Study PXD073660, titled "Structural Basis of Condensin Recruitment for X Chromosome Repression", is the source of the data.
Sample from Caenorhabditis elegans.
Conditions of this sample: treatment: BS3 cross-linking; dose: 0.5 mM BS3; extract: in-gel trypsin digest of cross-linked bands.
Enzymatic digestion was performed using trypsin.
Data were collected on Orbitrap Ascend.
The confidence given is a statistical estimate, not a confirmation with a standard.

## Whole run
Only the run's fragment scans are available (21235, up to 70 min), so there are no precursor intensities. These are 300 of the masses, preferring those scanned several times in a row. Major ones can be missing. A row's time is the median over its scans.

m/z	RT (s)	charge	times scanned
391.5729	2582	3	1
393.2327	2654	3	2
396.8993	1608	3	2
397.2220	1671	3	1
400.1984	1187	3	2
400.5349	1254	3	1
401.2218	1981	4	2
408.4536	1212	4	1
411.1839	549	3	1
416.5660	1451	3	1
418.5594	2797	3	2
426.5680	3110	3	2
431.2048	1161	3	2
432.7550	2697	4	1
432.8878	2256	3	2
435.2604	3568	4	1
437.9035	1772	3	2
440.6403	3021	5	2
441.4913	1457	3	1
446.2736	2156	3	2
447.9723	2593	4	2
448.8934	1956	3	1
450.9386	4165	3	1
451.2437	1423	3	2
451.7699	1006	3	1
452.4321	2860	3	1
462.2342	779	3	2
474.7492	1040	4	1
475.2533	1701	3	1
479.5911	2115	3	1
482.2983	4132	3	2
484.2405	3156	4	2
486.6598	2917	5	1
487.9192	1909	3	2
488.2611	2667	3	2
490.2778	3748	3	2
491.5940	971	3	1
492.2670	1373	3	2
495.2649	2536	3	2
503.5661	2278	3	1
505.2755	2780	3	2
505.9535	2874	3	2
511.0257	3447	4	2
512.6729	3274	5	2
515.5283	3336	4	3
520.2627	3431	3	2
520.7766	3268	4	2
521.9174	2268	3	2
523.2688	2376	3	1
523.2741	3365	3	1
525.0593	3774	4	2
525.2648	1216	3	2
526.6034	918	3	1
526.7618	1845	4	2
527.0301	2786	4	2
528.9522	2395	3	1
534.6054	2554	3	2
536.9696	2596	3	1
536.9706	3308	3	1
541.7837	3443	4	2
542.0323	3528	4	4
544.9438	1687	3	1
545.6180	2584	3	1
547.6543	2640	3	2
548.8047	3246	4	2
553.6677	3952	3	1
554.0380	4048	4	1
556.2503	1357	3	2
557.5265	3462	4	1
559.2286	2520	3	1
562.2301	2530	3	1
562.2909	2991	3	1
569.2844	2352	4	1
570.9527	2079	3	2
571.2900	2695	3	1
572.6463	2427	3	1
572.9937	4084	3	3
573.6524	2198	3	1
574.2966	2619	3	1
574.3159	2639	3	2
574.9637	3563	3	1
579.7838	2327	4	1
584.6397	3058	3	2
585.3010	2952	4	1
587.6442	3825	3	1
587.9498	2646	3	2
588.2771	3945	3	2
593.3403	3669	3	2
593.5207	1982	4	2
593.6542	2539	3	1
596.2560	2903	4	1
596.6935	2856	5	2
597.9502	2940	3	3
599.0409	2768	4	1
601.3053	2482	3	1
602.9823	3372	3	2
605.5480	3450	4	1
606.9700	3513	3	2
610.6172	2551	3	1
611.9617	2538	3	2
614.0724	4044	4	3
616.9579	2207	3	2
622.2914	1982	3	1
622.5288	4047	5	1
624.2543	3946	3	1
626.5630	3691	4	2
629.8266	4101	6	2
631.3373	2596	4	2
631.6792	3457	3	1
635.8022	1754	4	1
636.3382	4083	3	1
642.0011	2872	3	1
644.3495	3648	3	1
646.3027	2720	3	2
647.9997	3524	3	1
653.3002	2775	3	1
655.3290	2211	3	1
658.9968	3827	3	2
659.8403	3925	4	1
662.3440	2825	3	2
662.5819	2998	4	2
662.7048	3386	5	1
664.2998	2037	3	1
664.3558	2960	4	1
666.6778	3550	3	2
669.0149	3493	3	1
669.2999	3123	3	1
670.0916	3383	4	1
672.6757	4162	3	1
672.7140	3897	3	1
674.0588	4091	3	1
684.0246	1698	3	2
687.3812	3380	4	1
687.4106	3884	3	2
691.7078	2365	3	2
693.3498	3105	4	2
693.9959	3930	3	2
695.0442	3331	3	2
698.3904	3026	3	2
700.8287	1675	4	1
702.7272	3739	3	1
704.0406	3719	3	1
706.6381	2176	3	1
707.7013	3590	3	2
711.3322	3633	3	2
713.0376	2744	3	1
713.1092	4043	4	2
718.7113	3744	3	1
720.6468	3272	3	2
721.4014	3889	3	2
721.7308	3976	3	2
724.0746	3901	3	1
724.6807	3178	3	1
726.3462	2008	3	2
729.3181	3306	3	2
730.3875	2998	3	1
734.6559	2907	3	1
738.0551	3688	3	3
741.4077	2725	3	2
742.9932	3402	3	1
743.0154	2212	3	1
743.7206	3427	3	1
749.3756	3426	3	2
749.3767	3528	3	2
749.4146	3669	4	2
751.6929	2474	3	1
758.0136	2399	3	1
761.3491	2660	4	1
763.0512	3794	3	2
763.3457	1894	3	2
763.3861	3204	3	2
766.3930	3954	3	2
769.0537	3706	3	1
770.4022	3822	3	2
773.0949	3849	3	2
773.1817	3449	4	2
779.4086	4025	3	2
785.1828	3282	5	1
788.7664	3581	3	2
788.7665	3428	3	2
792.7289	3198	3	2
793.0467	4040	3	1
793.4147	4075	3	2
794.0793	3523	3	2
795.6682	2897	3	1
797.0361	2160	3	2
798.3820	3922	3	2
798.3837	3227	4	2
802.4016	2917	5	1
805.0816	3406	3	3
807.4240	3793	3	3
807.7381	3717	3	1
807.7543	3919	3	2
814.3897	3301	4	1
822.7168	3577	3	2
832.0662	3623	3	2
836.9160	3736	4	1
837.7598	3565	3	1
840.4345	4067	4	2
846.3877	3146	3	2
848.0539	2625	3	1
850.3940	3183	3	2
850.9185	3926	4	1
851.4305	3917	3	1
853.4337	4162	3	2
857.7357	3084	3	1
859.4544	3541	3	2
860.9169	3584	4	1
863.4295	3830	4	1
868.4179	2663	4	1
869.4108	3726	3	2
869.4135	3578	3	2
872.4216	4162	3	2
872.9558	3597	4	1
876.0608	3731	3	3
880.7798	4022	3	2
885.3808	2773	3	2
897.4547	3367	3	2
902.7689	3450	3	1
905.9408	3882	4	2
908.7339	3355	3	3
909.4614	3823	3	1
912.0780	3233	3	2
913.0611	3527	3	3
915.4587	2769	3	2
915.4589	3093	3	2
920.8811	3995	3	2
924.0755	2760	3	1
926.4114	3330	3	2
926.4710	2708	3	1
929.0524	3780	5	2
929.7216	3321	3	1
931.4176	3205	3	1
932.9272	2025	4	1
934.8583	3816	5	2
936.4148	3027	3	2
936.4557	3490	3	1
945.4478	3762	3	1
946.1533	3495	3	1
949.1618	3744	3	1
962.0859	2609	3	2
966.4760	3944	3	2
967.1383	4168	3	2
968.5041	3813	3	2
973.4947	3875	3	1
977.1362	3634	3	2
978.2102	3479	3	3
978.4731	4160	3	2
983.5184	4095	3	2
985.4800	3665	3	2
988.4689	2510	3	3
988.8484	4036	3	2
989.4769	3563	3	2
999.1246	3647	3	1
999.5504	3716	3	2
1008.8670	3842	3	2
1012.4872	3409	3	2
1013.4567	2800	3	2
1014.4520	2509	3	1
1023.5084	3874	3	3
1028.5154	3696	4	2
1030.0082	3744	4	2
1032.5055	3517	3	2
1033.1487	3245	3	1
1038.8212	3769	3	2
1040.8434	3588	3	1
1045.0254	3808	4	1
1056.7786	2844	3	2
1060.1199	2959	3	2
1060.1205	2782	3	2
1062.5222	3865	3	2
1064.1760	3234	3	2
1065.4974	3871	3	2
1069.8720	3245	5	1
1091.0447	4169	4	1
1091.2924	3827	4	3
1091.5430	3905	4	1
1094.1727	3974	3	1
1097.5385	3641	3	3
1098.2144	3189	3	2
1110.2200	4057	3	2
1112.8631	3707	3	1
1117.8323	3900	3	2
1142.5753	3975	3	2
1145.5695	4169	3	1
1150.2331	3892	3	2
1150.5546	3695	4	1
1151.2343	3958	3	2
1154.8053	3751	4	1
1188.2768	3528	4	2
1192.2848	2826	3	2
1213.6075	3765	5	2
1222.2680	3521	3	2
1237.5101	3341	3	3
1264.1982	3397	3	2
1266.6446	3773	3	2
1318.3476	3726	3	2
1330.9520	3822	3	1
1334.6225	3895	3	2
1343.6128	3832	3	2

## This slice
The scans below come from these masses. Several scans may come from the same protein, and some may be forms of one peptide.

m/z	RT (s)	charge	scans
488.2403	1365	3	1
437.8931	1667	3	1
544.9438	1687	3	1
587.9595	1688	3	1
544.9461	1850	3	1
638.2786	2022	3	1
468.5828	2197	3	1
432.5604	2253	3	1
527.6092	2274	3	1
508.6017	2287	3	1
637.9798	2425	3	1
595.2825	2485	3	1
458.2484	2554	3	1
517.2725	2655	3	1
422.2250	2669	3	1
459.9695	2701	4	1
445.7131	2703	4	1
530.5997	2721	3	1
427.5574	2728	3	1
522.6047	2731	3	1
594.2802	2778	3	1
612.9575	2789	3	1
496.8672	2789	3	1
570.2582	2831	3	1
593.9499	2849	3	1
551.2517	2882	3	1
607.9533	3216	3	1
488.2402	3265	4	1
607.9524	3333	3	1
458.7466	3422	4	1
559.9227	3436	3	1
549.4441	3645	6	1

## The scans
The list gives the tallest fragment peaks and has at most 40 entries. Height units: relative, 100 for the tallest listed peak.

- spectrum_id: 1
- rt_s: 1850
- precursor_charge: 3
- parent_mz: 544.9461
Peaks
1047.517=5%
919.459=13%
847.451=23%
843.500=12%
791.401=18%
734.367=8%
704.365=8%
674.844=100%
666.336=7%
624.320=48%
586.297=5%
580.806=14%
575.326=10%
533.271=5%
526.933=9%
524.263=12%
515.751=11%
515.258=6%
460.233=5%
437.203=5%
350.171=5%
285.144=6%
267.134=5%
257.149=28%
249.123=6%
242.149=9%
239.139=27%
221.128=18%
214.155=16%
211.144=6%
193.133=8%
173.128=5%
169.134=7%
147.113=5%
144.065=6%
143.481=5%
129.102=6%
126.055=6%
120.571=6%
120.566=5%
Peptide candidates:
- (ac)-ELTSLQQSEASNRK (0.70)
Protein: Mitotic chromosome and X-chromosome-associated protein mix-1 (mix-1, Q09591), if the peptide is right
Annotation: y1 (147.113), y5 (575.326), y6 (704.365), y7 (791.401), y8 (919.459), y8++ (460.233), y9 (1047.517), y9++ (524.263), y10++ (580.806), y11++ (624.320), y12++ (674.844), b2 (285.144), y1-H2O (129.102), y9-H2O++ (515.258), y9-NH3++ (515.751), y12-NH3++ (666.336), b2-H2O (267.134), a1 (144.065), a2 (257.149), internal-LQ-CO (214.155), internal-LQ (242.149)

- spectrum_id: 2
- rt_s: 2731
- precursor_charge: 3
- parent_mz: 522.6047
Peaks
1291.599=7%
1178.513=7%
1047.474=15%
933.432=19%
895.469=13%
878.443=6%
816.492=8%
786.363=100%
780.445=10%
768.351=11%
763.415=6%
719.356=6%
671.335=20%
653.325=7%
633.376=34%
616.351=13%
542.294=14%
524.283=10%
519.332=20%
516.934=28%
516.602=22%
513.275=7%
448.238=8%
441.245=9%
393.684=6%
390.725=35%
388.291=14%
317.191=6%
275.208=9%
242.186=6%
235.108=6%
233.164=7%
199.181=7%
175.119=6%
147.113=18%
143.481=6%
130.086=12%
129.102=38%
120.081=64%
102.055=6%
Peptide candidates:
- (ac)-ERITEDFNMLKK (0.90)
Protein: Mitotic chromosome and X-chromosome-associated protein mix-1 (mix-1, Q09591)
Annotation: y1 (147.113), y2 (275.208), y3 (388.291), y4 (519.332), y5 (633.376), y5++ (317.191), y6 (780.445), y6++ (390.725), y7 (895.469), y7++ (448.238), b3 (441.245), b4 (542.294), b5 (671.335), b6 (786.363), b6++ (393.684), b7 (933.432), b8 (1047.474), b9 (1178.513), b10 (1291.599), y1-H2O (129.102), y1-NH3 (130.086), y5-NH3 (616.351), y6-NH3 (763.415), y7-NH3 (878.443), b4-H2O (524.283), b5-H2O (653.325), b6-H2O (768.351), p-H2O+++ (516.602), p-NH3+++ (516.934), internal-LK (242.186), E immonium (102.055), F immonium (120.081)

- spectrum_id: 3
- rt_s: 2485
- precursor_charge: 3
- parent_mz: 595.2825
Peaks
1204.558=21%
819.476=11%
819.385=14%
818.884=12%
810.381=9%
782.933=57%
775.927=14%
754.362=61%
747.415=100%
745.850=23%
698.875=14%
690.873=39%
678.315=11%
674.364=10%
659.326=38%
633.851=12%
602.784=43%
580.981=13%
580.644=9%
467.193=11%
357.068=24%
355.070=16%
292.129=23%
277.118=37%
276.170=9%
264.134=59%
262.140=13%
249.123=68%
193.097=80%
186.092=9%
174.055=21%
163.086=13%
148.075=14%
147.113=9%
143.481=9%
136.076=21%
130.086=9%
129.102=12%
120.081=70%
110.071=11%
Peptide candidates:
- FEW(kyn)LSDEEAHFNKK (0.40)
Protein: Mitotic chromosome and X-chromosome-associated protein mix-1 (mix-1, Q09591), if the peptide is right
Annotation: y1 (147.113), y10 (1204.558), y10++ (602.784), y11++ (659.326), y12++ (754.362), y13++ (818.884), b2 (277.118), b3 (467.193), y1-H2O (129.102), y1-NH3 (130.086), y12-NH3++ (745.850), a2 (249.123), H immonium (110.071), F immonium (120.081), y13++ isotope (819.385)

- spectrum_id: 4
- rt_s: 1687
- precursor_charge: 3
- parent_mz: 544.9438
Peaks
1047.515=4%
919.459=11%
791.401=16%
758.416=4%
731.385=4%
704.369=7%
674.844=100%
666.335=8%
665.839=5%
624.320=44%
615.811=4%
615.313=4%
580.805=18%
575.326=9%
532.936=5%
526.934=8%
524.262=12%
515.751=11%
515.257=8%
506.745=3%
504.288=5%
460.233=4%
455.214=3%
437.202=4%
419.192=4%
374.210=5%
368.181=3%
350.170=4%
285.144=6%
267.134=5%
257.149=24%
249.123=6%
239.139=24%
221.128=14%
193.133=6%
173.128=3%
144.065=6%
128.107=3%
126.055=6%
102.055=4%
Peptide candidates:
- (ac)-ELTSLQQSEASNRK (0.80)
Protein: Mitotic chromosome and X-chromosome-associated protein mix-1 (mix-1, Q09591), if the peptide is right
Annotation: y4 (504.288), y5 (575.326), y6 (704.369), y7 (791.401), y8 (919.459), y8++ (460.233), y9 (1047.515), y9++ (524.262), y10++ (580.805), y11++ (624.320), y12++ (674.844), y13++ (731.385), b2 (285.144), y9-H2O++ (515.257), y9-NH3++ (515.751), y11-H2O++ (615.313), y11-NH3++ (615.811), y12-H2O++ (665.839), y12-NH3++ (666.335), b2-H2O (267.134), b3-H2O (368.181), b4-H2O (455.214), a1 (144.065), a2 (257.149), E immonium (102.055)

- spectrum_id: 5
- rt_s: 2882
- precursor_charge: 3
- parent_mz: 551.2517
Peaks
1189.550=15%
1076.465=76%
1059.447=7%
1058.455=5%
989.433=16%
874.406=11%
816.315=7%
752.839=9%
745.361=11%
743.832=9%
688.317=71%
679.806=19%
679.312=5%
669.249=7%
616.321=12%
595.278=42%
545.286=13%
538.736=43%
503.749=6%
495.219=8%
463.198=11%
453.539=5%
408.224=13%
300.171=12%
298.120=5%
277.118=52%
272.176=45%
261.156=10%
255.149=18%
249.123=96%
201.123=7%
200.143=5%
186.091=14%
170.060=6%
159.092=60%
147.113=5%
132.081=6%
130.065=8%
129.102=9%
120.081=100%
Peptide candidates:
- FEWLSDEEAHFNK (0.99)
Protein: Mitotic chromosome and X-chromosome-associated protein mix-1 (mix-1, Q09591)
Annotation: y1 (147.113), y2 (261.156), y3 (408.224), y4 (545.286), y5 (616.321), y6 (745.361), y7 (874.406), y8 (989.433), y8++ (495.219), y9 (1076.465), y9++ (538.736), y10 (1189.550), y10++ (595.278), y11++ (688.317), y12++ (752.839), b2 (277.118), b3 (463.198), y1-H2O (129.102), y9-H2O (1058.455), y9-NH3 (1059.447), y11-H2O++ (679.312), y11-NH3++ (679.806), y12-H2O++ (743.832), a2 (249.123), internal-LS (201.123), internal-WL-CO (272.176), internal-WL (300.171), F immonium (120.081), W immonium (159.092)

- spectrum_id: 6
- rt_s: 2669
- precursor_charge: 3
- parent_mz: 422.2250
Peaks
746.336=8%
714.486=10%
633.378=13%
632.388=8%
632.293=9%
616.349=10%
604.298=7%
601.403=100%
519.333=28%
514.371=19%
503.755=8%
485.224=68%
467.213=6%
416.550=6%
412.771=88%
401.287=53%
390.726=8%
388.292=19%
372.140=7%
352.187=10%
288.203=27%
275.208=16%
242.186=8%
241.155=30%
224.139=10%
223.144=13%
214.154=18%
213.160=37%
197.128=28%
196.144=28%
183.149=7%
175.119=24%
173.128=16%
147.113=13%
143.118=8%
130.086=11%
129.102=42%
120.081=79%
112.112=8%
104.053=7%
Relative to scan 2, the neutral mass is about 301.14 Da lighter. The peaks in common include scan 2's y1, y2, y3, y4, y5 and y6++. Shifted by that mass: scan 2's b4 to 241.155 (b2 here), b6 to 485.224 (b4 here), b7 to 632.293 (b5 here), b8 to 746.336 (b6 here).
Peptide candidates:
- (+26)-ITEDFNMLKK (0.90)
Protein: Mitotic chromosome and X-chromosome-associated protein mix-1 (mix-1, Q09591)
Annotation: y1 (147.113), y2 (275.208), y3 (388.292), y4 (519.333), y5 (633.378), y6++ (390.726), b2 (241.155), b4 (485.224), b5 (632.293), b6 (746.336), y1-H2O (129.102), y1-NH3 (130.086), y5-NH3 (616.349), y8-H2O++ (503.755), b2-H2O (223.144), b3-H2O (352.187), b4-H2O (467.213), a1 (112.112), a2 (213.160), a5 (604.298), p-NH3+++ (416.550), internal-LK (242.186), M immonium (104.053), F immonium (120.081)

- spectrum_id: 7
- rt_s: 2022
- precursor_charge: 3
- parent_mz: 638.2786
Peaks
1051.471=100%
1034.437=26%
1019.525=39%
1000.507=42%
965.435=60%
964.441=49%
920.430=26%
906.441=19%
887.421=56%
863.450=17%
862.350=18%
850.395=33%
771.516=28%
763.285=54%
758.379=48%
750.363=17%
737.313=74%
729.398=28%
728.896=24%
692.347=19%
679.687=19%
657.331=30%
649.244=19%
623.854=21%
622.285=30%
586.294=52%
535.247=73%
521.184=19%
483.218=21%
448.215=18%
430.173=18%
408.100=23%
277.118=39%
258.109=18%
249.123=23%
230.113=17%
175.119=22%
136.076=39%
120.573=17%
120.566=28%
Peptide candidates:
- SC(cam)C(cam)IQNVSNLDTC(pam)EAK (0.70)
Protein: Mitotic chromosome and X-chromosome-associated protein mix-1 (mix-1, Q09591), if the peptide is right
Annotation: y5 (622.285), y6 (737.313), y7 (850.395), y8 (964.441), y9 (1051.471), b3 (408.100), b4 (521.184), b5 (649.244), b6 (763.285), b7 (862.350), y9-NH3 (1034.437)

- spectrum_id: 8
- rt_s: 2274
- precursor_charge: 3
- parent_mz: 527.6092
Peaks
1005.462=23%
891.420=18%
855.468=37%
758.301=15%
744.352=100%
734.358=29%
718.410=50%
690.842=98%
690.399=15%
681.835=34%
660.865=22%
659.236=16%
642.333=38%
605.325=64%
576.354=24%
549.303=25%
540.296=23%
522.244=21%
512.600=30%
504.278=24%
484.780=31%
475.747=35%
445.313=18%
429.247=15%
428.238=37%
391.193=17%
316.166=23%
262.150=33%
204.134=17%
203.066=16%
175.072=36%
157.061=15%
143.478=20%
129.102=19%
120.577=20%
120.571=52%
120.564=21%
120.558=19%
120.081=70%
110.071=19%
Peptide candidates:
- ERITEDFNMLKK(cam) (0.20)
- ERITEDFNMLK(cam)K (0.15)
Protein: Mitotic chromosome and X-chromosome-associated protein mix-1 (mix-1, Q09591), if the peptide is right
Annotation under the best match: y1 (204.134), y3 (445.313), y4 (576.354), y5 (690.399), b6 (744.352), b7 (891.420), b8 (1005.462), F immonium (120.081)

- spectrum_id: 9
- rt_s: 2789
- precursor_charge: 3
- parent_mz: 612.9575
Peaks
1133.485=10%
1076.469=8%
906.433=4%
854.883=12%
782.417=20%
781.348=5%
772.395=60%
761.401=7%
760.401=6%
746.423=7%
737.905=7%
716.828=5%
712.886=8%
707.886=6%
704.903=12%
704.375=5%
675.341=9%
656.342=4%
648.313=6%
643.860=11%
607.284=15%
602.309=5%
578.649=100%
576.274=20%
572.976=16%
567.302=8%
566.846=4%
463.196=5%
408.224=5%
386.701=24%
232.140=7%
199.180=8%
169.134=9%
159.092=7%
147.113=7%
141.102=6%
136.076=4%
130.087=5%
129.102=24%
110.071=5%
Peptide candidates:
- KFEWLSDEEAH(cam)FNK (0.80)
Protein: Mitotic chromosome and X-chromosome-associated protein mix-1 (mix-1, Q09591), if the peptide is right
Annotation: y1 (147.113), y3 (408.224), y4 (602.309), y9 (1133.485), y11++ (716.828), y12++ (781.348), y13++ (854.883), b5 (704.375), b7 (906.433), y1-H2O (129.102), y1-NH3 (130.087), p-NH3+++ (607.284), H immonium (110.071), W immonium (159.092)

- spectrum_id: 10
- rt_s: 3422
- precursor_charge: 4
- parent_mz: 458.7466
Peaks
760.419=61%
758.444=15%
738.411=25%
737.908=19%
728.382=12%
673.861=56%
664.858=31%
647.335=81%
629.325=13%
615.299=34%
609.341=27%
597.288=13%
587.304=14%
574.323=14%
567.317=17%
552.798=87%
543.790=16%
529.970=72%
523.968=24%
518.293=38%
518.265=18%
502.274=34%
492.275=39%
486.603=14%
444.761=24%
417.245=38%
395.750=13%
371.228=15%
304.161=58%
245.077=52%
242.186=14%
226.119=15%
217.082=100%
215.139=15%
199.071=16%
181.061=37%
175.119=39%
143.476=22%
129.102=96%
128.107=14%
Peptide candidates:
- DEIKELTDKIETLER (0.99)
Protein: Mitotic chromosome and X-chromosome-associated protein mix-1 (mix-1, Q09591)
Annotation: y1 (175.119), y2 (304.161), y3 (417.245), y4 (518.293), y5 (647.335), y6 (760.419), y7++ (444.761), y8++ (502.274), y9++ (552.798), y10++ (609.341), y11++ (673.861), y12++ (737.908), y12+++ (492.275), y13+++ (529.970), b2 (245.077), b5 (615.299), b6 (728.382), y5-H2O (629.325), y9-H2O++ (543.790), y11-H2O++ (664.858), b5-H2O (597.288), a2 (217.082), a5 (587.304), internal-LT (215.139), internal-IK (242.186), internal-EIK (371.228), y12++ isotope (738.411)

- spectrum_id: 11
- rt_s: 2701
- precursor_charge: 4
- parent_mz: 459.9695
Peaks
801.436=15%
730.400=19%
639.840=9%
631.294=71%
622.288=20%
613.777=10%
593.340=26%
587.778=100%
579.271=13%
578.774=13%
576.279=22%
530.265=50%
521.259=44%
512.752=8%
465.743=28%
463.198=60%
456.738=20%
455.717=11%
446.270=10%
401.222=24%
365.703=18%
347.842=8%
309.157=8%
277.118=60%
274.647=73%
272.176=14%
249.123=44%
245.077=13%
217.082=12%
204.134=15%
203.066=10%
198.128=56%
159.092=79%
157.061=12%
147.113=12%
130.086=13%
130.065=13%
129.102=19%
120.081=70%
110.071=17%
Compared with scan 5, the neutral mass is about 185.12 Da heavier. Shared peaks include that scan's b2, b3 and y1. Moved by the same mass, divided by the ion's charge: scan 5's y2 to 446.270 (y3 here), y3 to 593.340 (y4 here), y4 to 730.400 (y5 here), y5 to 801.436 (y6 here), y8++ to 587.778 (y9++ here).
Peptide candidates:
- FEWLSDEEAHFNK(cam)K (0.70)
Protein: Mitotic chromosome and X-chromosome-associated protein mix-1 (mix-1, Q09591), if the peptide is right
Annotation: y1 (147.113), y3 (446.270), y4 (593.340), y5 (730.400), y5++ (365.703), y6 (801.436), y6++ (401.222), y7++ (465.743), y8++ (530.265), y9++ (587.778), y10++ (631.294), b2 (277.118), b3 (463.198), b4 (576.279), y1-H2O (129.102), y1-NH3 (130.086), y7-H2O++ (456.738), y8-H2O++ (521.259), y9-H2O++ (578.774), y10-H2O++ (622.288), a2 (249.123), p-NH3++++ (455.717), internal-SD (203.066), internal-DE-CO (217.082), internal-DE (245.077), H immonium (110.071), F immonium (120.081), W immonium (159.092), y9-H2O++ isotope (579.271)

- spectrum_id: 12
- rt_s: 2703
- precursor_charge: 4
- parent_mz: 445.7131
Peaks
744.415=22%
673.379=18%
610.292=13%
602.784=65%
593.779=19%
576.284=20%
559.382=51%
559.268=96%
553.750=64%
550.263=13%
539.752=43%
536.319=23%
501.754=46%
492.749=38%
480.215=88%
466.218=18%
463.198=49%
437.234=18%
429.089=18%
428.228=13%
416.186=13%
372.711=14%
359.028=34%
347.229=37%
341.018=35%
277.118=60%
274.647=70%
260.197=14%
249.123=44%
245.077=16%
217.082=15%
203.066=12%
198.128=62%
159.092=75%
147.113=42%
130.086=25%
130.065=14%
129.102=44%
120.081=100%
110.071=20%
Compared with scan 5, this peptide measures about 128.09 Da heavier. Shared peaks include that scan's b2, b3 and y1. Shifted by that mass, divided by the ion's charge: that scan's y3 to 536.319 (y4 here), y4 to 673.379 (y5 here), y5 to 744.415 (y6 here), y8++ to 559.268 (y9++ here), y9++ to 602.784 (y10++ here).
Peptide candidates:
- FEWLSDEEAHFNKK (0.99)
Protein: Mitotic chromosome and X-chromosome-associated protein mix-1 (mix-1, Q09591)
Annotation: y1 (147.113), y4 (536.319), y5 (673.379), y6 (744.415), y6++ (372.711), y7++ (437.234), y8++ (501.754), y9++ (559.268), y10++ (602.784), b2 (277.118), b3 (463.198), b4 (576.284), y1-H2O (129.102), y1-NH3 (130.086), y7-H2O++ (428.228), y8-H2O++ (492.749), y9-H2O++ (550.263), y10-H2O++ (593.779), a2 (249.123), internal-SD (203.066), internal-DE-CO (217.082), internal-DE (245.077), H immonium (110.071), F immonium (120.081), W immonium (159.092)

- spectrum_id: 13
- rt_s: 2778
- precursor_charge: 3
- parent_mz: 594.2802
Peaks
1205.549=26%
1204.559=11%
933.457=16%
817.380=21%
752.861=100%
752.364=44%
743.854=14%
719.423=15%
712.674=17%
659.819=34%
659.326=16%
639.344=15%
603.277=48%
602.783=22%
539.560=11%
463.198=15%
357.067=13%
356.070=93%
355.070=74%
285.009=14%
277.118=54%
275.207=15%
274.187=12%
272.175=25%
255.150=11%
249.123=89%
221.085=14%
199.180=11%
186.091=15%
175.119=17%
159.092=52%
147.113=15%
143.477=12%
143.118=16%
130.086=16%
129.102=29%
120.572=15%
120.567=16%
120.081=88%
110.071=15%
Relative to scan 12, the neutral mass is about 1.00 Da heavier. Shared peaks include that scan's b2, b3 and y1. Shifted by that mass, divided by the ion's charge: scan 12's y10++ to 603.277.
Peptide candidates:
- FEWLSDEEAHFN(deam)KK (0.75)
Protein: Mitotic chromosome and X-chromosome-associated protein mix-1 (mix-1, Q09591), if the peptide is right
Annotation: y1 (147.113), y2 (275.207), y10 (1205.549), y10++ (603.277), y11++ (659.819), y12++ (752.861), y13++ (817.380), b2 (277.118), b3 (463.198), y1-H2O (129.102), y1-NH3 (130.086), y12-H2O++ (743.854), a2 (249.123), H immonium (110.071), F immonium (120.081), W immonium (159.092)

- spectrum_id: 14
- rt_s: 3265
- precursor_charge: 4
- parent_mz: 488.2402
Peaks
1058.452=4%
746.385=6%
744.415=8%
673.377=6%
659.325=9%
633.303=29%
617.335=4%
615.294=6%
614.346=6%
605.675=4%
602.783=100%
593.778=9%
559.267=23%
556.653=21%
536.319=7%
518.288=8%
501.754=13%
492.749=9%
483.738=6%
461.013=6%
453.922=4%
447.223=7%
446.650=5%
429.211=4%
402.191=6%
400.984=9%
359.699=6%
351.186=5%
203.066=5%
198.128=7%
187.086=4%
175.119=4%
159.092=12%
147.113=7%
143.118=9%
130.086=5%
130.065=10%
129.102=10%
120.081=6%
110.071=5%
Compared with scan 12, this peptide measures about 170.11 Da heavier. Shared peaks include that scan's y1, y4, y5, y6, y8++, y9++ and y10++. Shifted by that mass: that scan's b2 to 447.223 (b3 here), b3 to 633.303 (b4 here), b4 to 746.385 (b5 here).
Peptide candidates:
- (ac)-KFEWLSDEEAHFNKK (0.65)
- K(ac)FEWLSDEEAHFNKK (0.15)
Protein: Mitotic chromosome and X-chromosome-associated protein mix-1 (mix-1, Q09591), if the peptide is right
Annotation under the best match: y1 (147.113), y4 (536.319), y5 (673.377), y6 (744.415), y8++ (501.754), y9++ (559.267), y10++ (602.783), y10+++ (402.191), y11++ (659.325), b3 (447.223), b4 (633.303), b5 (746.385), y1-H2O (129.102), y1-NH3 (130.086), y8-H2O++ (492.749), y10-H2O++ (593.778), b3-H2O (429.211), b4-H2O (615.294), a1 (143.118), p-H2O++++ (483.738), internal-SD (203.066), H immonium (110.071), F immonium (120.081), W immonium (159.092)

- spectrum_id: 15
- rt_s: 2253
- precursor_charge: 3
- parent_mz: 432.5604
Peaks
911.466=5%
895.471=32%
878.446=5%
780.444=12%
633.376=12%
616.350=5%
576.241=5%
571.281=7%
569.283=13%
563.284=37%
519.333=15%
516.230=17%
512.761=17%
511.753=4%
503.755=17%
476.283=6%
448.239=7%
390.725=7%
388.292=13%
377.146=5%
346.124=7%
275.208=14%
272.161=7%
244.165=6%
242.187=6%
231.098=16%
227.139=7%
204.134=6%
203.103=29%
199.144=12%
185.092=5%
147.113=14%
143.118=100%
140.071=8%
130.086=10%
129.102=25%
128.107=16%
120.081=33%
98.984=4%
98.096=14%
Compared with scan 6, this peptide measures about 31.01 Da heavier. Recurring here: that scan's y1, y2, y3, y4, y5 and y6++. Moved by the same mass: scan 6's b2 to 272.161, b4 to 516.230.
Peptide candidates:
- (cam)-ITEDFNMLKK (0.90)
Protein: Mitotic chromosome and X-chromosome-associated protein mix-1 (mix-1, Q09591)
Annotation: y1 (147.113), y2 (275.208), y3 (388.292), y4 (519.333), y5 (633.376), y6 (780.444), y6++ (390.725), y7 (895.471), y7++ (448.239), y8++ (512.761), y9++ (563.284), b2 (272.161), b4 (516.230), y1-H2O (129.102), y1-NH3 (130.086), y5-NH3 (616.350), y7-NH3 (878.446), y8-H2O++ (503.755), a1 (143.118), a2 (244.165), internal-TE-CO (203.103), internal-TE (231.098), internal-LK (242.187), internal-TED (346.124), internal-DFN (377.146), F immonium (120.081)

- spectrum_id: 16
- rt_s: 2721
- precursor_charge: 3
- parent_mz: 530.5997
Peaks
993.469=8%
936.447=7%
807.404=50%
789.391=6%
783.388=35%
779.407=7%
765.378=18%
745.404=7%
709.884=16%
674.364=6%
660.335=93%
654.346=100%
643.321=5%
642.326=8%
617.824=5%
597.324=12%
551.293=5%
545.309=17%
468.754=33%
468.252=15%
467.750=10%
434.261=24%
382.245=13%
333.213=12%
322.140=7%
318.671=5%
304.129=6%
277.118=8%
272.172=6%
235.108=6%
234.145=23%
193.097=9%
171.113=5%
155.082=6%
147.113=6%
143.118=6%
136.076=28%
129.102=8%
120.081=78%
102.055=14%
Peptide candidates:
- (+26)-KGGLYDFEGYTVSK (0.70)
Protein: Mitotic chromosome and X-chromosome-associated protein mix-1 (mix-1, Q09591), if the peptide is right
Annotation: y1 (147.113), y2 (234.145), y3 (333.213), y4 (434.261), y5 (597.324), y6 (654.346), y7 (783.388), b4 (382.245), b5 (545.309), b6 (660.335), b7 (807.404), b8 (936.447), b9 (993.469), y1-H2O (129.102), y6-H2O++ (318.671), y7-H2O (765.378), b6-H2O (642.326), b7-H2O (789.391), a7 (779.407), internal-GL-CO (143.118), internal-GL (171.113), internal-FE (277.118), internal-GYT-H2O (304.129), internal-GYT (322.140), E immonium (102.055), F immonium (120.081), Y immonium (136.076)

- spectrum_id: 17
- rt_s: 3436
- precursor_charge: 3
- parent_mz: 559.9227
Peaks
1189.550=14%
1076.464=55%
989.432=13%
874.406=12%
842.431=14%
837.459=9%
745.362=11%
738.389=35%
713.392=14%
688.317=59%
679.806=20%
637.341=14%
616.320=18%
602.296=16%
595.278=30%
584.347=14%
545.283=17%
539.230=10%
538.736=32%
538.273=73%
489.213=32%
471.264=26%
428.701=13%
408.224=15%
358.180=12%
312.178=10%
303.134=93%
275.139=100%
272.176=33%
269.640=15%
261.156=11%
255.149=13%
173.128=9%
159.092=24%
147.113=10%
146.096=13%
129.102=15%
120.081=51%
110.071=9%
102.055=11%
Relative to scan 5, the neutral mass is about 26.01 Da heavier. Recurring here: scan 5's y6, y7, y8, y9, y9++, y10, y10++ and y11++. Shifted by that mass: that scan's b2 to 303.134, b3 to 489.213.
Peptide candidates:
- (+26)-FEWLSDEEAHFNK (0.80)
Protein: Mitotic chromosome and X-chromosome-associated protein mix-1 (mix-1, Q09591), if the peptide is right
Annotation: y1 (147.113), y2 (261.156), y3 (408.224), y4 (545.283), y5 (616.320), y6 (745.362), y7 (874.406), y8 (989.432), y9 (1076.464), y9++ (538.736), y10 (1189.550), y10++ (595.278), y11++ (688.317), b2 (303.134), b3 (489.213), b4 (602.296), y1-H2O (129.102), y7-H2O++ (428.701), y11-NH3++ (679.806), a1 (146.096), a2 (275.139), E immonium (102.055), H immonium (110.071), F immonium (120.081), W immonium (159.092)

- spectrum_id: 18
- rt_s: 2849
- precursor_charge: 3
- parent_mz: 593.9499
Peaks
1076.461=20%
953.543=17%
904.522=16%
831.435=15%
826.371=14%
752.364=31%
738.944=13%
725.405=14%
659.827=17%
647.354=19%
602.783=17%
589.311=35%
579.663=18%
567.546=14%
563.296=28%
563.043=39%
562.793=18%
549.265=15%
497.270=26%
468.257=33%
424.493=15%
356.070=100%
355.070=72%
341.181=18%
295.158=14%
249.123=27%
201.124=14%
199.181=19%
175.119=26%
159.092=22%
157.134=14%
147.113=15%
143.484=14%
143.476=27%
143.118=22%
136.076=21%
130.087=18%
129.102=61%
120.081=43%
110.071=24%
Peptide candidates: not identified

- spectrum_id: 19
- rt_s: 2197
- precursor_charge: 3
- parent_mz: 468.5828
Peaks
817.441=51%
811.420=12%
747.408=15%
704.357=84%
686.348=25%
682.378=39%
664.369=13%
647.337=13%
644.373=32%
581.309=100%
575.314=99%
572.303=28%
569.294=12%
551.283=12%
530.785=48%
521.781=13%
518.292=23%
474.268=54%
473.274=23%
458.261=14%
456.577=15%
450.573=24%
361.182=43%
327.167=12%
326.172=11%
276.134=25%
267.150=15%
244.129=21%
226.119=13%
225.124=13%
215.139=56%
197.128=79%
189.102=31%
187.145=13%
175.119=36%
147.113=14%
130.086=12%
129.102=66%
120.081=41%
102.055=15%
Peptide candidates:
- ELTDKIETLE(cam)R (0.90)
Protein: Mitotic chromosome and X-chromosome-associated protein mix-1 (mix-1, Q09591)
Annotation: y1 (175.119), y2 (361.182), y3 (474.268), y4 (575.314), y5 (704.357), y6 (817.441), y7++ (473.274), y8++ (530.785), y9++ (581.309), y5-H2O (686.348), y8-H2O++ (521.781), y9-H2O++ (572.303), b2-H2O (225.124), b3-H2O (326.172), b5-H2O (569.294), b6-H2O (682.378), b7-H2O (811.420), a1 (102.055), a2 (215.139), internal-DK (244.129), internal-LTDK (458.261)

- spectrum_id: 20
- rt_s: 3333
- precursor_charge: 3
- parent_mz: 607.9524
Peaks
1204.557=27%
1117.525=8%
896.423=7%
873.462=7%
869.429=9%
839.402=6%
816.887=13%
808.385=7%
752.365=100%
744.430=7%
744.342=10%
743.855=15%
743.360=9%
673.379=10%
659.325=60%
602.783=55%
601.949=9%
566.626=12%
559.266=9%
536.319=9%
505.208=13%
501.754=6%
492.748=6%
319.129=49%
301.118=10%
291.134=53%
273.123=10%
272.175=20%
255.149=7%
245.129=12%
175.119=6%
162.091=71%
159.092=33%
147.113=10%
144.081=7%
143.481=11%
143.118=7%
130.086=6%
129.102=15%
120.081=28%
Relative to scan 12, the neutral mass is about 42.01 Da heavier. Shared peaks include scan 12's y1, y4, y5, y8++, y9++ and y10++. Shifted by that mass: scan 12's b2 to 319.129, b3 to 505.208.
Peptide candidates:
- (ac)-FEWLSDEEAHFNKK (0.80)
Protein: Mitotic chromosome and X-chromosome-associated protein mix-1 (mix-1, Q09591), if the peptide is right
Annotation: y1 (147.113), y4 (536.319), y5 (673.379), y7 (873.462), y8++ (501.754), y9 (1117.525), y9++ (559.266), y10 (1204.557), y10++ (602.783), y11++ (659.325), y12++ (752.365), y13++ (816.887), b2 (319.129), b3 (505.208), y1-H2O (129.102), y1-NH3 (130.086), y8-H2O++ (492.748), y12-H2O++ (743.360), y12-NH3++ (743.855), b2-H2O (301.118), a1 (162.091), a2 (291.134), p-H2O+++ (601.949), F immonium (120.081), W immonium (159.092)

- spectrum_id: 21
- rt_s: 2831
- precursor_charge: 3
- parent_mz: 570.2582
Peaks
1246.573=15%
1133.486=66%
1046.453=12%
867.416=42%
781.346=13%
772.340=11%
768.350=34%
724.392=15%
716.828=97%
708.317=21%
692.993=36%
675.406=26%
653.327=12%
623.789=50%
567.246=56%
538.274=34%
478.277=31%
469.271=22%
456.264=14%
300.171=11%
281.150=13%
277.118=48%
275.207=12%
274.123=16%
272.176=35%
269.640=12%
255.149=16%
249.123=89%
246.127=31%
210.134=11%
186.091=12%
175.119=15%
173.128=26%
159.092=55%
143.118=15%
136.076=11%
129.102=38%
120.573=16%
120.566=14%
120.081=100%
Peptide candidates:
- FEWLSDEEAH(cam)FNK (0.20)
- FEWLSDEE(cam)AHFNK (0.05)
- FEWLSDE(cam)EAHFNK (0.05)
- FEWLSD(cam)EEAHFNK (0.05)
Protein: Mitotic chromosome and X-chromosome-associated protein mix-1 (mix-1, Q09591), if the peptide is right
Annotation under the best match: y8 (1046.453), y9 (1133.486), y9++ (567.246), y10 (1246.573), y10++ (623.789), y11++ (716.828), y12++ (781.346), b2 (277.118), y1-H2O (129.102), y11-NH3++ (708.317), y12-H2O++ (772.340), a2 (249.123), internal-WL-CO (272.176), internal-WL (300.171), F immonium (120.081), W immonium (159.092)

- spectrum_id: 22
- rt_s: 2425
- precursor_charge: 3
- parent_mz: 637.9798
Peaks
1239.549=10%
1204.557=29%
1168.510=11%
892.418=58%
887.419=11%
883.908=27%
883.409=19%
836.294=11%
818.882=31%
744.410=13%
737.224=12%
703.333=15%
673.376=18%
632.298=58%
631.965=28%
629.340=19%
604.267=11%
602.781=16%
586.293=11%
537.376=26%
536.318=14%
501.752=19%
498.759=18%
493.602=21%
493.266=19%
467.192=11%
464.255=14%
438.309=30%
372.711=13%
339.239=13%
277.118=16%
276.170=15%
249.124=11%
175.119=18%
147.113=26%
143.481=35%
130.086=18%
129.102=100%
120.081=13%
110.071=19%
Against scan 12, this peptide measures about 132.09 Da heavier. The peaks in common include that scan's y1, y4, y5, y6, y6++, y8++ and y10++.
Peptide candidates:
- KFEW(kyn)LSDEEAHFNKK (0.85)
Protein: Mitotic chromosome and X-chromosome-associated protein mix-1 (mix-1, Q09591)
Annotation: y1 (147.113), y4 (536.318), y5 (673.376), y6 (744.410), y6++ (372.711), y8++ (501.752), y10 (1204.557), y10++ (602.781), y13++ (818.882), y14++ (892.418), b2 (276.170), b9 (1168.510), b10 (1239.549), b14++ (883.409), y1-H2O (129.102), y1-NH3 (130.086), y14-NH3++ (883.908), p-NH3+++ (632.298), internal-FE-CO (249.124), internal-FE (277.118), internal-FEW(kyn) (467.192), H immonium (110.071), F immonium (120.081)

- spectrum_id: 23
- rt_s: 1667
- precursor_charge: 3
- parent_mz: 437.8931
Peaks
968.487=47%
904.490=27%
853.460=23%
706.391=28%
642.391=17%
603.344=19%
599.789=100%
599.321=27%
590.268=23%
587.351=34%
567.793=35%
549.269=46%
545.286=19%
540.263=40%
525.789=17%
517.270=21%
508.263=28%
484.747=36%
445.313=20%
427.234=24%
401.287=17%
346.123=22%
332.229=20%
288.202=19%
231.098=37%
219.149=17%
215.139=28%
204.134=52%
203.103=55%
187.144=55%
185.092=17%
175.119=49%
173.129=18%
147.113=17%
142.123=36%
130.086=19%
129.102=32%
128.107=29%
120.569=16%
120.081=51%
Peptide candidates:
- ITEDFNM(ox)LK(cam)K (0.75)
Protein: Mitotic chromosome and X-chromosome-associated protein mix-1 (mix-1, Q09591), if the peptide is right
Annotation: y1 (147.113), y2 (332.229), y3 (445.313), y5 (706.391), y6 (853.460), y6++ (427.234), y7 (968.487), y7++ (484.747), y8++ (549.269), y9++ (599.789), b2 (215.139), y1-H2O (129.102), y1-NH3 (130.086), y5-CH4SO (642.391), y7-CH4SO (904.490), y8-CH4SO++ (517.270), y8-H2O++ (540.263), y9-CH4SO++ (567.793), a2 (187.144), internal-TE-CO (203.103), internal-TE (231.098), internal-TED (346.123), F immonium (120.081)

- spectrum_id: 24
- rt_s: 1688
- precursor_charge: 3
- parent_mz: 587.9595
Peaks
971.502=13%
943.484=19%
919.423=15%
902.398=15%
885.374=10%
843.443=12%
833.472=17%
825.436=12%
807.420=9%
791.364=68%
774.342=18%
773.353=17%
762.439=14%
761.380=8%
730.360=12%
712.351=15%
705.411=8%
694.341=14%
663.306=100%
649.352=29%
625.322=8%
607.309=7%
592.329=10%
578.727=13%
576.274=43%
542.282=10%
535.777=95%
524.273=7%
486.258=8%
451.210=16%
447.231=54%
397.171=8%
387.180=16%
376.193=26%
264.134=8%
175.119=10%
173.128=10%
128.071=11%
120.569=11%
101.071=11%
Peptide candidates:
- (ac)-EKELTSLQQSEASNR (0.40)
Protein: Mitotic chromosome and X-chromosome-associated protein mix-1 (mix-1, Q09591), if the peptide is right
Annotation: y1 (175.119), y3 (376.193), y4 (447.231), y5 (576.274), y6 (663.306), y7 (791.364), y8 (919.423), b4 (542.282), b6 (730.360), b7 (843.443), b8 (971.502), b8++ (486.258), y7-H2O (773.353), y7-NH3 (774.342), y7-H2O++ (387.180), y8-NH3 (902.398), y8-H2O++ (451.210), b4-H2O (524.273), b5-H2O (625.322), b6-H2O (712.351), b7-H2O (825.436), Q immonium (101.071)

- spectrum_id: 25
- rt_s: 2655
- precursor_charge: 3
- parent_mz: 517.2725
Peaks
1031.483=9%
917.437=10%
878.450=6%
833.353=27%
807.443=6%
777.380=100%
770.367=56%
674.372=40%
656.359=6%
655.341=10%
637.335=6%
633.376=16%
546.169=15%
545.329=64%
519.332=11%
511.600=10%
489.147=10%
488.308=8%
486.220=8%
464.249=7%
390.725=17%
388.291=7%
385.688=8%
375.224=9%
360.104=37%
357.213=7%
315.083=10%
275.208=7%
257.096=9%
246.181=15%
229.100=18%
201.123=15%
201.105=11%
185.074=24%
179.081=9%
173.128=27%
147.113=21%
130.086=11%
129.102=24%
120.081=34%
Peptide candidates:
- (+26)-ERITEDFNMLKK (0.45)
Protein: Mitotic chromosome and X-chromosome-associated protein mix-1 (mix-1, Q09591), if the peptide is right
Annotation: y1 (147.113), y2 (275.208), y3 (388.291), y4 (519.332), y5 (633.376), y6++ (390.725), b5 (655.341), b6 (770.367), b6++ (385.688), b7 (917.437), b8 (1031.483), y1-H2O (129.102), y1-NH3 (130.086), y7-NH3 (878.450), b5-H2O (637.335), p-NH3+++ (511.600), F immonium (120.081)

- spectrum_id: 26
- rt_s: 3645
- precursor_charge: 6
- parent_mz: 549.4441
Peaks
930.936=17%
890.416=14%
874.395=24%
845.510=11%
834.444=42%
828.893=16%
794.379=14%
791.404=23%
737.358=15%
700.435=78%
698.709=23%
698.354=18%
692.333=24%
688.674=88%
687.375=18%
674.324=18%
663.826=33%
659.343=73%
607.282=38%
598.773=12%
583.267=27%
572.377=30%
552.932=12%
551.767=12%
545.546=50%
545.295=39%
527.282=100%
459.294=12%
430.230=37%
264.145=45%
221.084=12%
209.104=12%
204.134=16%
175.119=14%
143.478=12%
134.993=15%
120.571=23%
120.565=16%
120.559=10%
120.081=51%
Peptide candidates:
- AHESVNKDFGQIFNC(cam)LLPDAHASLVPPEGK picked at isotope +1 (0.90)
Protein: Mitotic chromosome and X-chromosome-associated protein mix-1 (mix-1, Q09591)
Annotation: y2 (204.134), y4 (430.230), y5 (527.282), y5++ (264.145), y13++ (659.343), b2 (209.104), b11++ (607.282), b12++ (663.826), b13++ (737.358), b14++ (794.379), b15++ (874.395), b15+++ (583.267), b16++ (930.936), b11-NH3++ (598.773), F immonium (120.081)

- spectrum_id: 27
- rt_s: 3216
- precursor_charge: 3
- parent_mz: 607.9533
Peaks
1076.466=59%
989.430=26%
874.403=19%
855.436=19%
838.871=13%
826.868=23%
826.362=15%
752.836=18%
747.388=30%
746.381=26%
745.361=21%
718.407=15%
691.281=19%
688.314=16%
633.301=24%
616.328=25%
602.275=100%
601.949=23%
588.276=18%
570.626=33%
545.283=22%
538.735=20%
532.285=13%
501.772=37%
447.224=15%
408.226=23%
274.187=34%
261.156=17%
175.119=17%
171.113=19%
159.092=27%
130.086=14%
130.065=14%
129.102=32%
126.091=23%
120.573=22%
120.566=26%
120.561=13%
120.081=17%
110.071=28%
Against scan 5, the neutral mass is about 170.10 Da heavier. The peaks in common include scan 5's y4, y6, y7, y8, y9, y9++, y11++ and y12++. Shifted by that mass: scan 5's b2 to 447.224 (b3 here), b3 to 633.301 (b4 here).
Peptide candidates:
- (ac)-KFEWLSDEEAHFNK (0.85)
Protein: Mitotic chromosome and X-chromosome-associated protein mix-1 (mix-1, Q09591)
Annotation: y2 (261.156), y3 (408.226), y4 (545.283), y6 (745.361), y7 (874.403), y8 (989.430), y9 (1076.466), y9++ (538.735), y11++ (688.314), y12++ (752.836), y13++ (826.362), b1 (171.113), b3 (447.224), b4 (633.301), b5 (746.381), y1-H2O (129.102), y1-NH3 (130.086), p-H2O+++ (601.949), p-NH3+++ (602.275), H immonium (110.071), F immonium (120.081), W immonium (159.092), y13++ isotope (826.868)

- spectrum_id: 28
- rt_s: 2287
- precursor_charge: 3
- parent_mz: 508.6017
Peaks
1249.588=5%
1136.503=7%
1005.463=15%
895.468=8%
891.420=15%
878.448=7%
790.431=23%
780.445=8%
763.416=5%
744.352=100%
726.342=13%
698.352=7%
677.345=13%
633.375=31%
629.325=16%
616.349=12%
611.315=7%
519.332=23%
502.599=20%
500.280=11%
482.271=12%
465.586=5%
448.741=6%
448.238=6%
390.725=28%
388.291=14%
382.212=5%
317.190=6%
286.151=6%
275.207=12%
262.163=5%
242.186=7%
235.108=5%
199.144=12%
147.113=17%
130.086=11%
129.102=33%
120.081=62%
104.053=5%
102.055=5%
Against scan 2, this peptide measures about 42.01 Da lighter. The peaks in common include that scan's y3, y4, y5, y5++, y6, y6++, y7 and y7++. Moved by the same mass: scan 2's b4 to 500.280, b5 to 629.325, b6 to 744.352, b7 to 891.420, b8 to 1005.463.
Peptide candidates:
- ERITEDFNMLKK (0.99)
Protein: Mitotic chromosome and X-chromosome-associated protein mix-1 (mix-1, Q09591)
Annotation: y1 (147.113), y2 (275.207), y3 (388.291), y4 (519.332), y5 (633.375), y5++ (317.190), y6 (780.445), y6++ (390.725), y7 (895.468), y7++ (448.238), y11+++ (465.586), b2 (286.151), b4 (500.280), b5 (629.325), b6 (744.352), b7 (891.420), b8 (1005.463), b9 (1136.503), b10 (1249.588), y1-H2O (129.102), y1-NH3 (130.086), y5-NH3 (616.349), y6-NH3 (763.416), y7-NH3 (878.448), b3-NH3 (382.212), b4-H2O (482.271), b5-H2O (611.315), b6-H2O (726.342), a1 (102.055), p-H2O+++ (502.599), internal-LK (242.186), M immonium (104.053), F immonium (120.081), y7++ isotope (448.741)

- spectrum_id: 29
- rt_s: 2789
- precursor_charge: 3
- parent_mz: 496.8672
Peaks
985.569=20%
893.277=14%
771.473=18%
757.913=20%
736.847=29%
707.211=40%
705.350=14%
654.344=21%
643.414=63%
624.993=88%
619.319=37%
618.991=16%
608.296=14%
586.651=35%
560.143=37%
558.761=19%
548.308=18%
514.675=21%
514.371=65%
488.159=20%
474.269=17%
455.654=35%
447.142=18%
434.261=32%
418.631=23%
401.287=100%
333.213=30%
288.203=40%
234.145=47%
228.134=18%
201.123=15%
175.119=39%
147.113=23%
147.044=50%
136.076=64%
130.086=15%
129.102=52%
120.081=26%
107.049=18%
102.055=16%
Peptide candidates:
- GGLYDFEGYTVSK with an iron(III) ion in place of three protons (+52.911 Da) (unlocalised) (0.90)
Protein: Mitotic chromosome and X-chromosome-associated protein mix-1 (mix-1, Q09591)
Annotation: y1 (147.113), y2 (234.145), y3 (333.213), y4 (434.261), y6 (654.344), b3 (228.134), y1-H2O (129.102), y1-NH3 (130.086), E immonium (102.055), F immonium (120.081), Y immonium (136.076)

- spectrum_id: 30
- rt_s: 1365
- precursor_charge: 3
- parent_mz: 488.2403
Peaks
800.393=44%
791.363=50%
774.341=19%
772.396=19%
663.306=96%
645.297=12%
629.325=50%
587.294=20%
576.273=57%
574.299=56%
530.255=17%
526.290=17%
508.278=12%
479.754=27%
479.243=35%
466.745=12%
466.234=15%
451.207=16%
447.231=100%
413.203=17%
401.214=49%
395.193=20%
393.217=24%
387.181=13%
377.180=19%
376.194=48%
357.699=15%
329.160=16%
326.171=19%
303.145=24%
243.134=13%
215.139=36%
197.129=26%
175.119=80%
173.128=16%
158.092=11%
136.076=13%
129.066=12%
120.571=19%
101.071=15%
Peptide candidates:
- ELTSLQQSEASNR (0.99)
Protein: Mitotic chromosome and X-chromosome-associated protein mix-1 (mix-1, Q09591)
Annotation: y1 (175.119), y3 (376.194), y4 (447.231), y5 (576.273), y6 (663.306), y7 (791.363), b2 (243.134), y1-NH3 (158.092), y6-H2O (645.297), y7-NH3 (774.341), y7-H2O++ (387.181), y8-H2O++ (451.207), b3-H2O (326.171), b4-H2O (413.203), b5-H2O (526.290), a2 (215.139), Q immonium (101.071)

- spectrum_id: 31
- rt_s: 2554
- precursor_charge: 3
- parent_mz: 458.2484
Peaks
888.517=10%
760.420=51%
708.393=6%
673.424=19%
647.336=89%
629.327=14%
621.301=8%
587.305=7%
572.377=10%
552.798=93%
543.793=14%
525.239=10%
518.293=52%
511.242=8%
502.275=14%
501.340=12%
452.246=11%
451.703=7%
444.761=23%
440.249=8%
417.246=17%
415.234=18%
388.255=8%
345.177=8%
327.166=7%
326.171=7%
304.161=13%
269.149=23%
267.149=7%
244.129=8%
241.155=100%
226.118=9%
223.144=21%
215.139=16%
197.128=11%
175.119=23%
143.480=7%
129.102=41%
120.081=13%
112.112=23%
Against scan 10, the neutral mass is about 459.23 Da lighter. Recurring here: scan 10's y2, y3, y4, y5, y6, y7++, y8++ and y9++. Shifted by that mass: that scan's b6 to 269.149 (b2 here).
Peptide candidates:
- (+26)-ELTDKIETLER (0.85)
Protein: Mitotic chromosome and X-chromosome-associated protein mix-1 (mix-1, Q09591)
Annotation: y1 (175.119), y2 (304.161), y3 (417.246), y4 (518.293), y5 (647.336), y6 (760.420), y7 (888.517), y7++ (444.761), y8++ (502.275), y9++ (552.798), b2 (269.149), y5-H2O (629.327), y9-H2O++ (543.793), b6-H2O (708.393), a2 (241.155), p-H2O+++ (452.246), internal-LT-H2O (197.128), internal-LT (215.139), internal-DK (244.129), internal-TDK-H2O (327.166), internal-TDK (345.177)

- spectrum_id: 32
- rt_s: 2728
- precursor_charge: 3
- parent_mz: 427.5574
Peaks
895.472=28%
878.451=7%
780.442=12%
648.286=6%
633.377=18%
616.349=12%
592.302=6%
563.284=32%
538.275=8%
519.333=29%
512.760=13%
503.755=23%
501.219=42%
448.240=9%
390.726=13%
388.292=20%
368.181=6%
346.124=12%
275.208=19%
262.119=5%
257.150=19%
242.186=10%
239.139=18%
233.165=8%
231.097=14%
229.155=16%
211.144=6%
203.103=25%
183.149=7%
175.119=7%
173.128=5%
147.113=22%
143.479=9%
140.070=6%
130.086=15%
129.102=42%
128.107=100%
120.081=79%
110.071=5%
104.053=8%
Against scan 15, this peptide measures about 15.01 Da lighter. Recurring here: scan 15's y4, y5, y6, y6++, y7, y7++, y8++ and y9++. Moved by the same mass: that scan's b2 to 257.150, b4 to 501.219.
Peptide candidates:
- (ac)-ITEDFNMLKK (0.90)
Protein: Mitotic chromosome and X-chromosome-associated protein mix-1 (mix-1, Q09591)
Annotation: y1 (147.113), y2 (275.208), y3 (388.292), y4 (519.333), y5 (633.377), y6 (780.442), y6++ (390.726), y7 (895.472), y7++ (448.240), y8++ (512.760), y9++ (563.284), b2 (257.150), b4 (501.219), b5 (648.286), y1-H2O (129.102), y1-NH3 (130.086), y5-NH3 (616.349), y7-NH3 (878.451), y8-H2O++ (503.755), b2-H2O (239.139), b3-H2O (368.181), a1 (128.107), a2 (229.155), internal-TE-CO (203.103), internal-TE (231.097), internal-LK (242.186), internal-FN (262.119), internal-TED (346.124), M immonium (104.053), F immonium (120.081)

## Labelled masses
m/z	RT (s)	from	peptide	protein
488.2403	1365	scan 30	ELTSLQQSEASNR	mix-1
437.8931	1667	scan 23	ITEDFNM(ox)LK(cam)K (uncertain)	mix-1, if the peptide is right
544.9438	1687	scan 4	(ac)-ELTSLQQSEASNRK (uncertain)	mix-1, if the peptide is right
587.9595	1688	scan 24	(ac)-EKELTSLQQSEASNR (only a guess)	mix-1, if the peptide is right
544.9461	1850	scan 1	(ac)-ELTSLQQSEASNRK (uncertain)	mix-1, if the peptide is right
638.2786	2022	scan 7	SC(cam)C(cam)IQNVSNLDTC(pam)EAK (uncertain)	mix-1, if the peptide is right
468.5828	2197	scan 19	ELTDKIETLE(cam)R	mix-1
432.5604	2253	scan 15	(cam)-ITEDFNMLKK	mix-1
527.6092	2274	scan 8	ERITEDFNMLKK(cam) (only a guess)	mix-1, if the peptide is right
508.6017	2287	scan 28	ERITEDFNMLKK	mix-1
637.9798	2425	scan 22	KFEW(kyn)LSDEEAHFNKK	mix-1
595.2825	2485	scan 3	FEW(kyn)LSDEEAHFNKK (only a guess)	mix-1, if the peptide is right
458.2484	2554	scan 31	(+26)-ELTDKIETLER	mix-1
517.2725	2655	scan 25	(+26)-ERITEDFNMLKK (only a guess)	mix-1, if the peptide is right
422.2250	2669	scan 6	(+26)-ITEDFNMLKK	mix-1
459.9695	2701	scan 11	FEWLSDEEAHFNK(cam)K (uncertain)	mix-1, if the peptide is right
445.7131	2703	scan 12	FEWLSDEEAHFNKK	mix-1
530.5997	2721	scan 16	(+26)-KGGLYDFEGYTVSK (uncertain)	mix-1, if the peptide is right
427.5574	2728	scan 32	(ac)-ITEDFNMLKK	mix-1
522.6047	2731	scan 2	(ac)-ERITEDFNMLKK	mix-1
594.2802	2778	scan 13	FEWLSDEEAHFN(deam)KK (uncertain)	mix-1, if the peptide is right
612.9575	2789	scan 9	KFEWLSDEEAH(cam)FNK (uncertain)	mix-1, if the peptide is right
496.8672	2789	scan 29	GGLYDFEGYTVSK plus an iron(III) ion in place of three protons (+52.911 Da), site not determined	mix-1
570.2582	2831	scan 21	FEWLSDEEAH(cam)FNK (only a guess)	mix-1, if the peptide is right
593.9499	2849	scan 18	unassigned	-
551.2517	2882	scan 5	FEWLSDEEAHFNK	mix-1
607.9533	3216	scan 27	(ac)-KFEWLSDEEAHFNK	mix-1
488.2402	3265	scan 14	(ac)-KFEWLSDEEAHFNKK (uncertain)	mix-1, if the peptide is right
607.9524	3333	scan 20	(ac)-FEWLSDEEAHFNKK (uncertain)	mix-1, if the peptide is right
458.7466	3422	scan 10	DEIKELTDKIETLER	mix-1
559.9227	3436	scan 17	(+26)-FEWLSDEEAHFNK (uncertain)	mix-1, if the peptide is right
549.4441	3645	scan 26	AHESVNKDFGQIFNC(cam)LLPDAHASLVPPEGK picked at isotope +1	mix-1

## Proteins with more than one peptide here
- Scans 2, 5, 6, 10, 12, 15, 19, 22, 26, 27, 28, 29, 30, 31 and 32: 11 peptides of Mitotic chromosome and X-chromosome-associated protein mix-1 (mix-1, Q09591). These scans cover residues 931-943, 952-979, 982-996, 1021-1032 and 1048-1077 of its 1244 residues. Scans 1, 3, 4, 7, 8, 9, 11, 13, 14, 16, 17, 20, 21, 23, 24 and 25 may belong here too.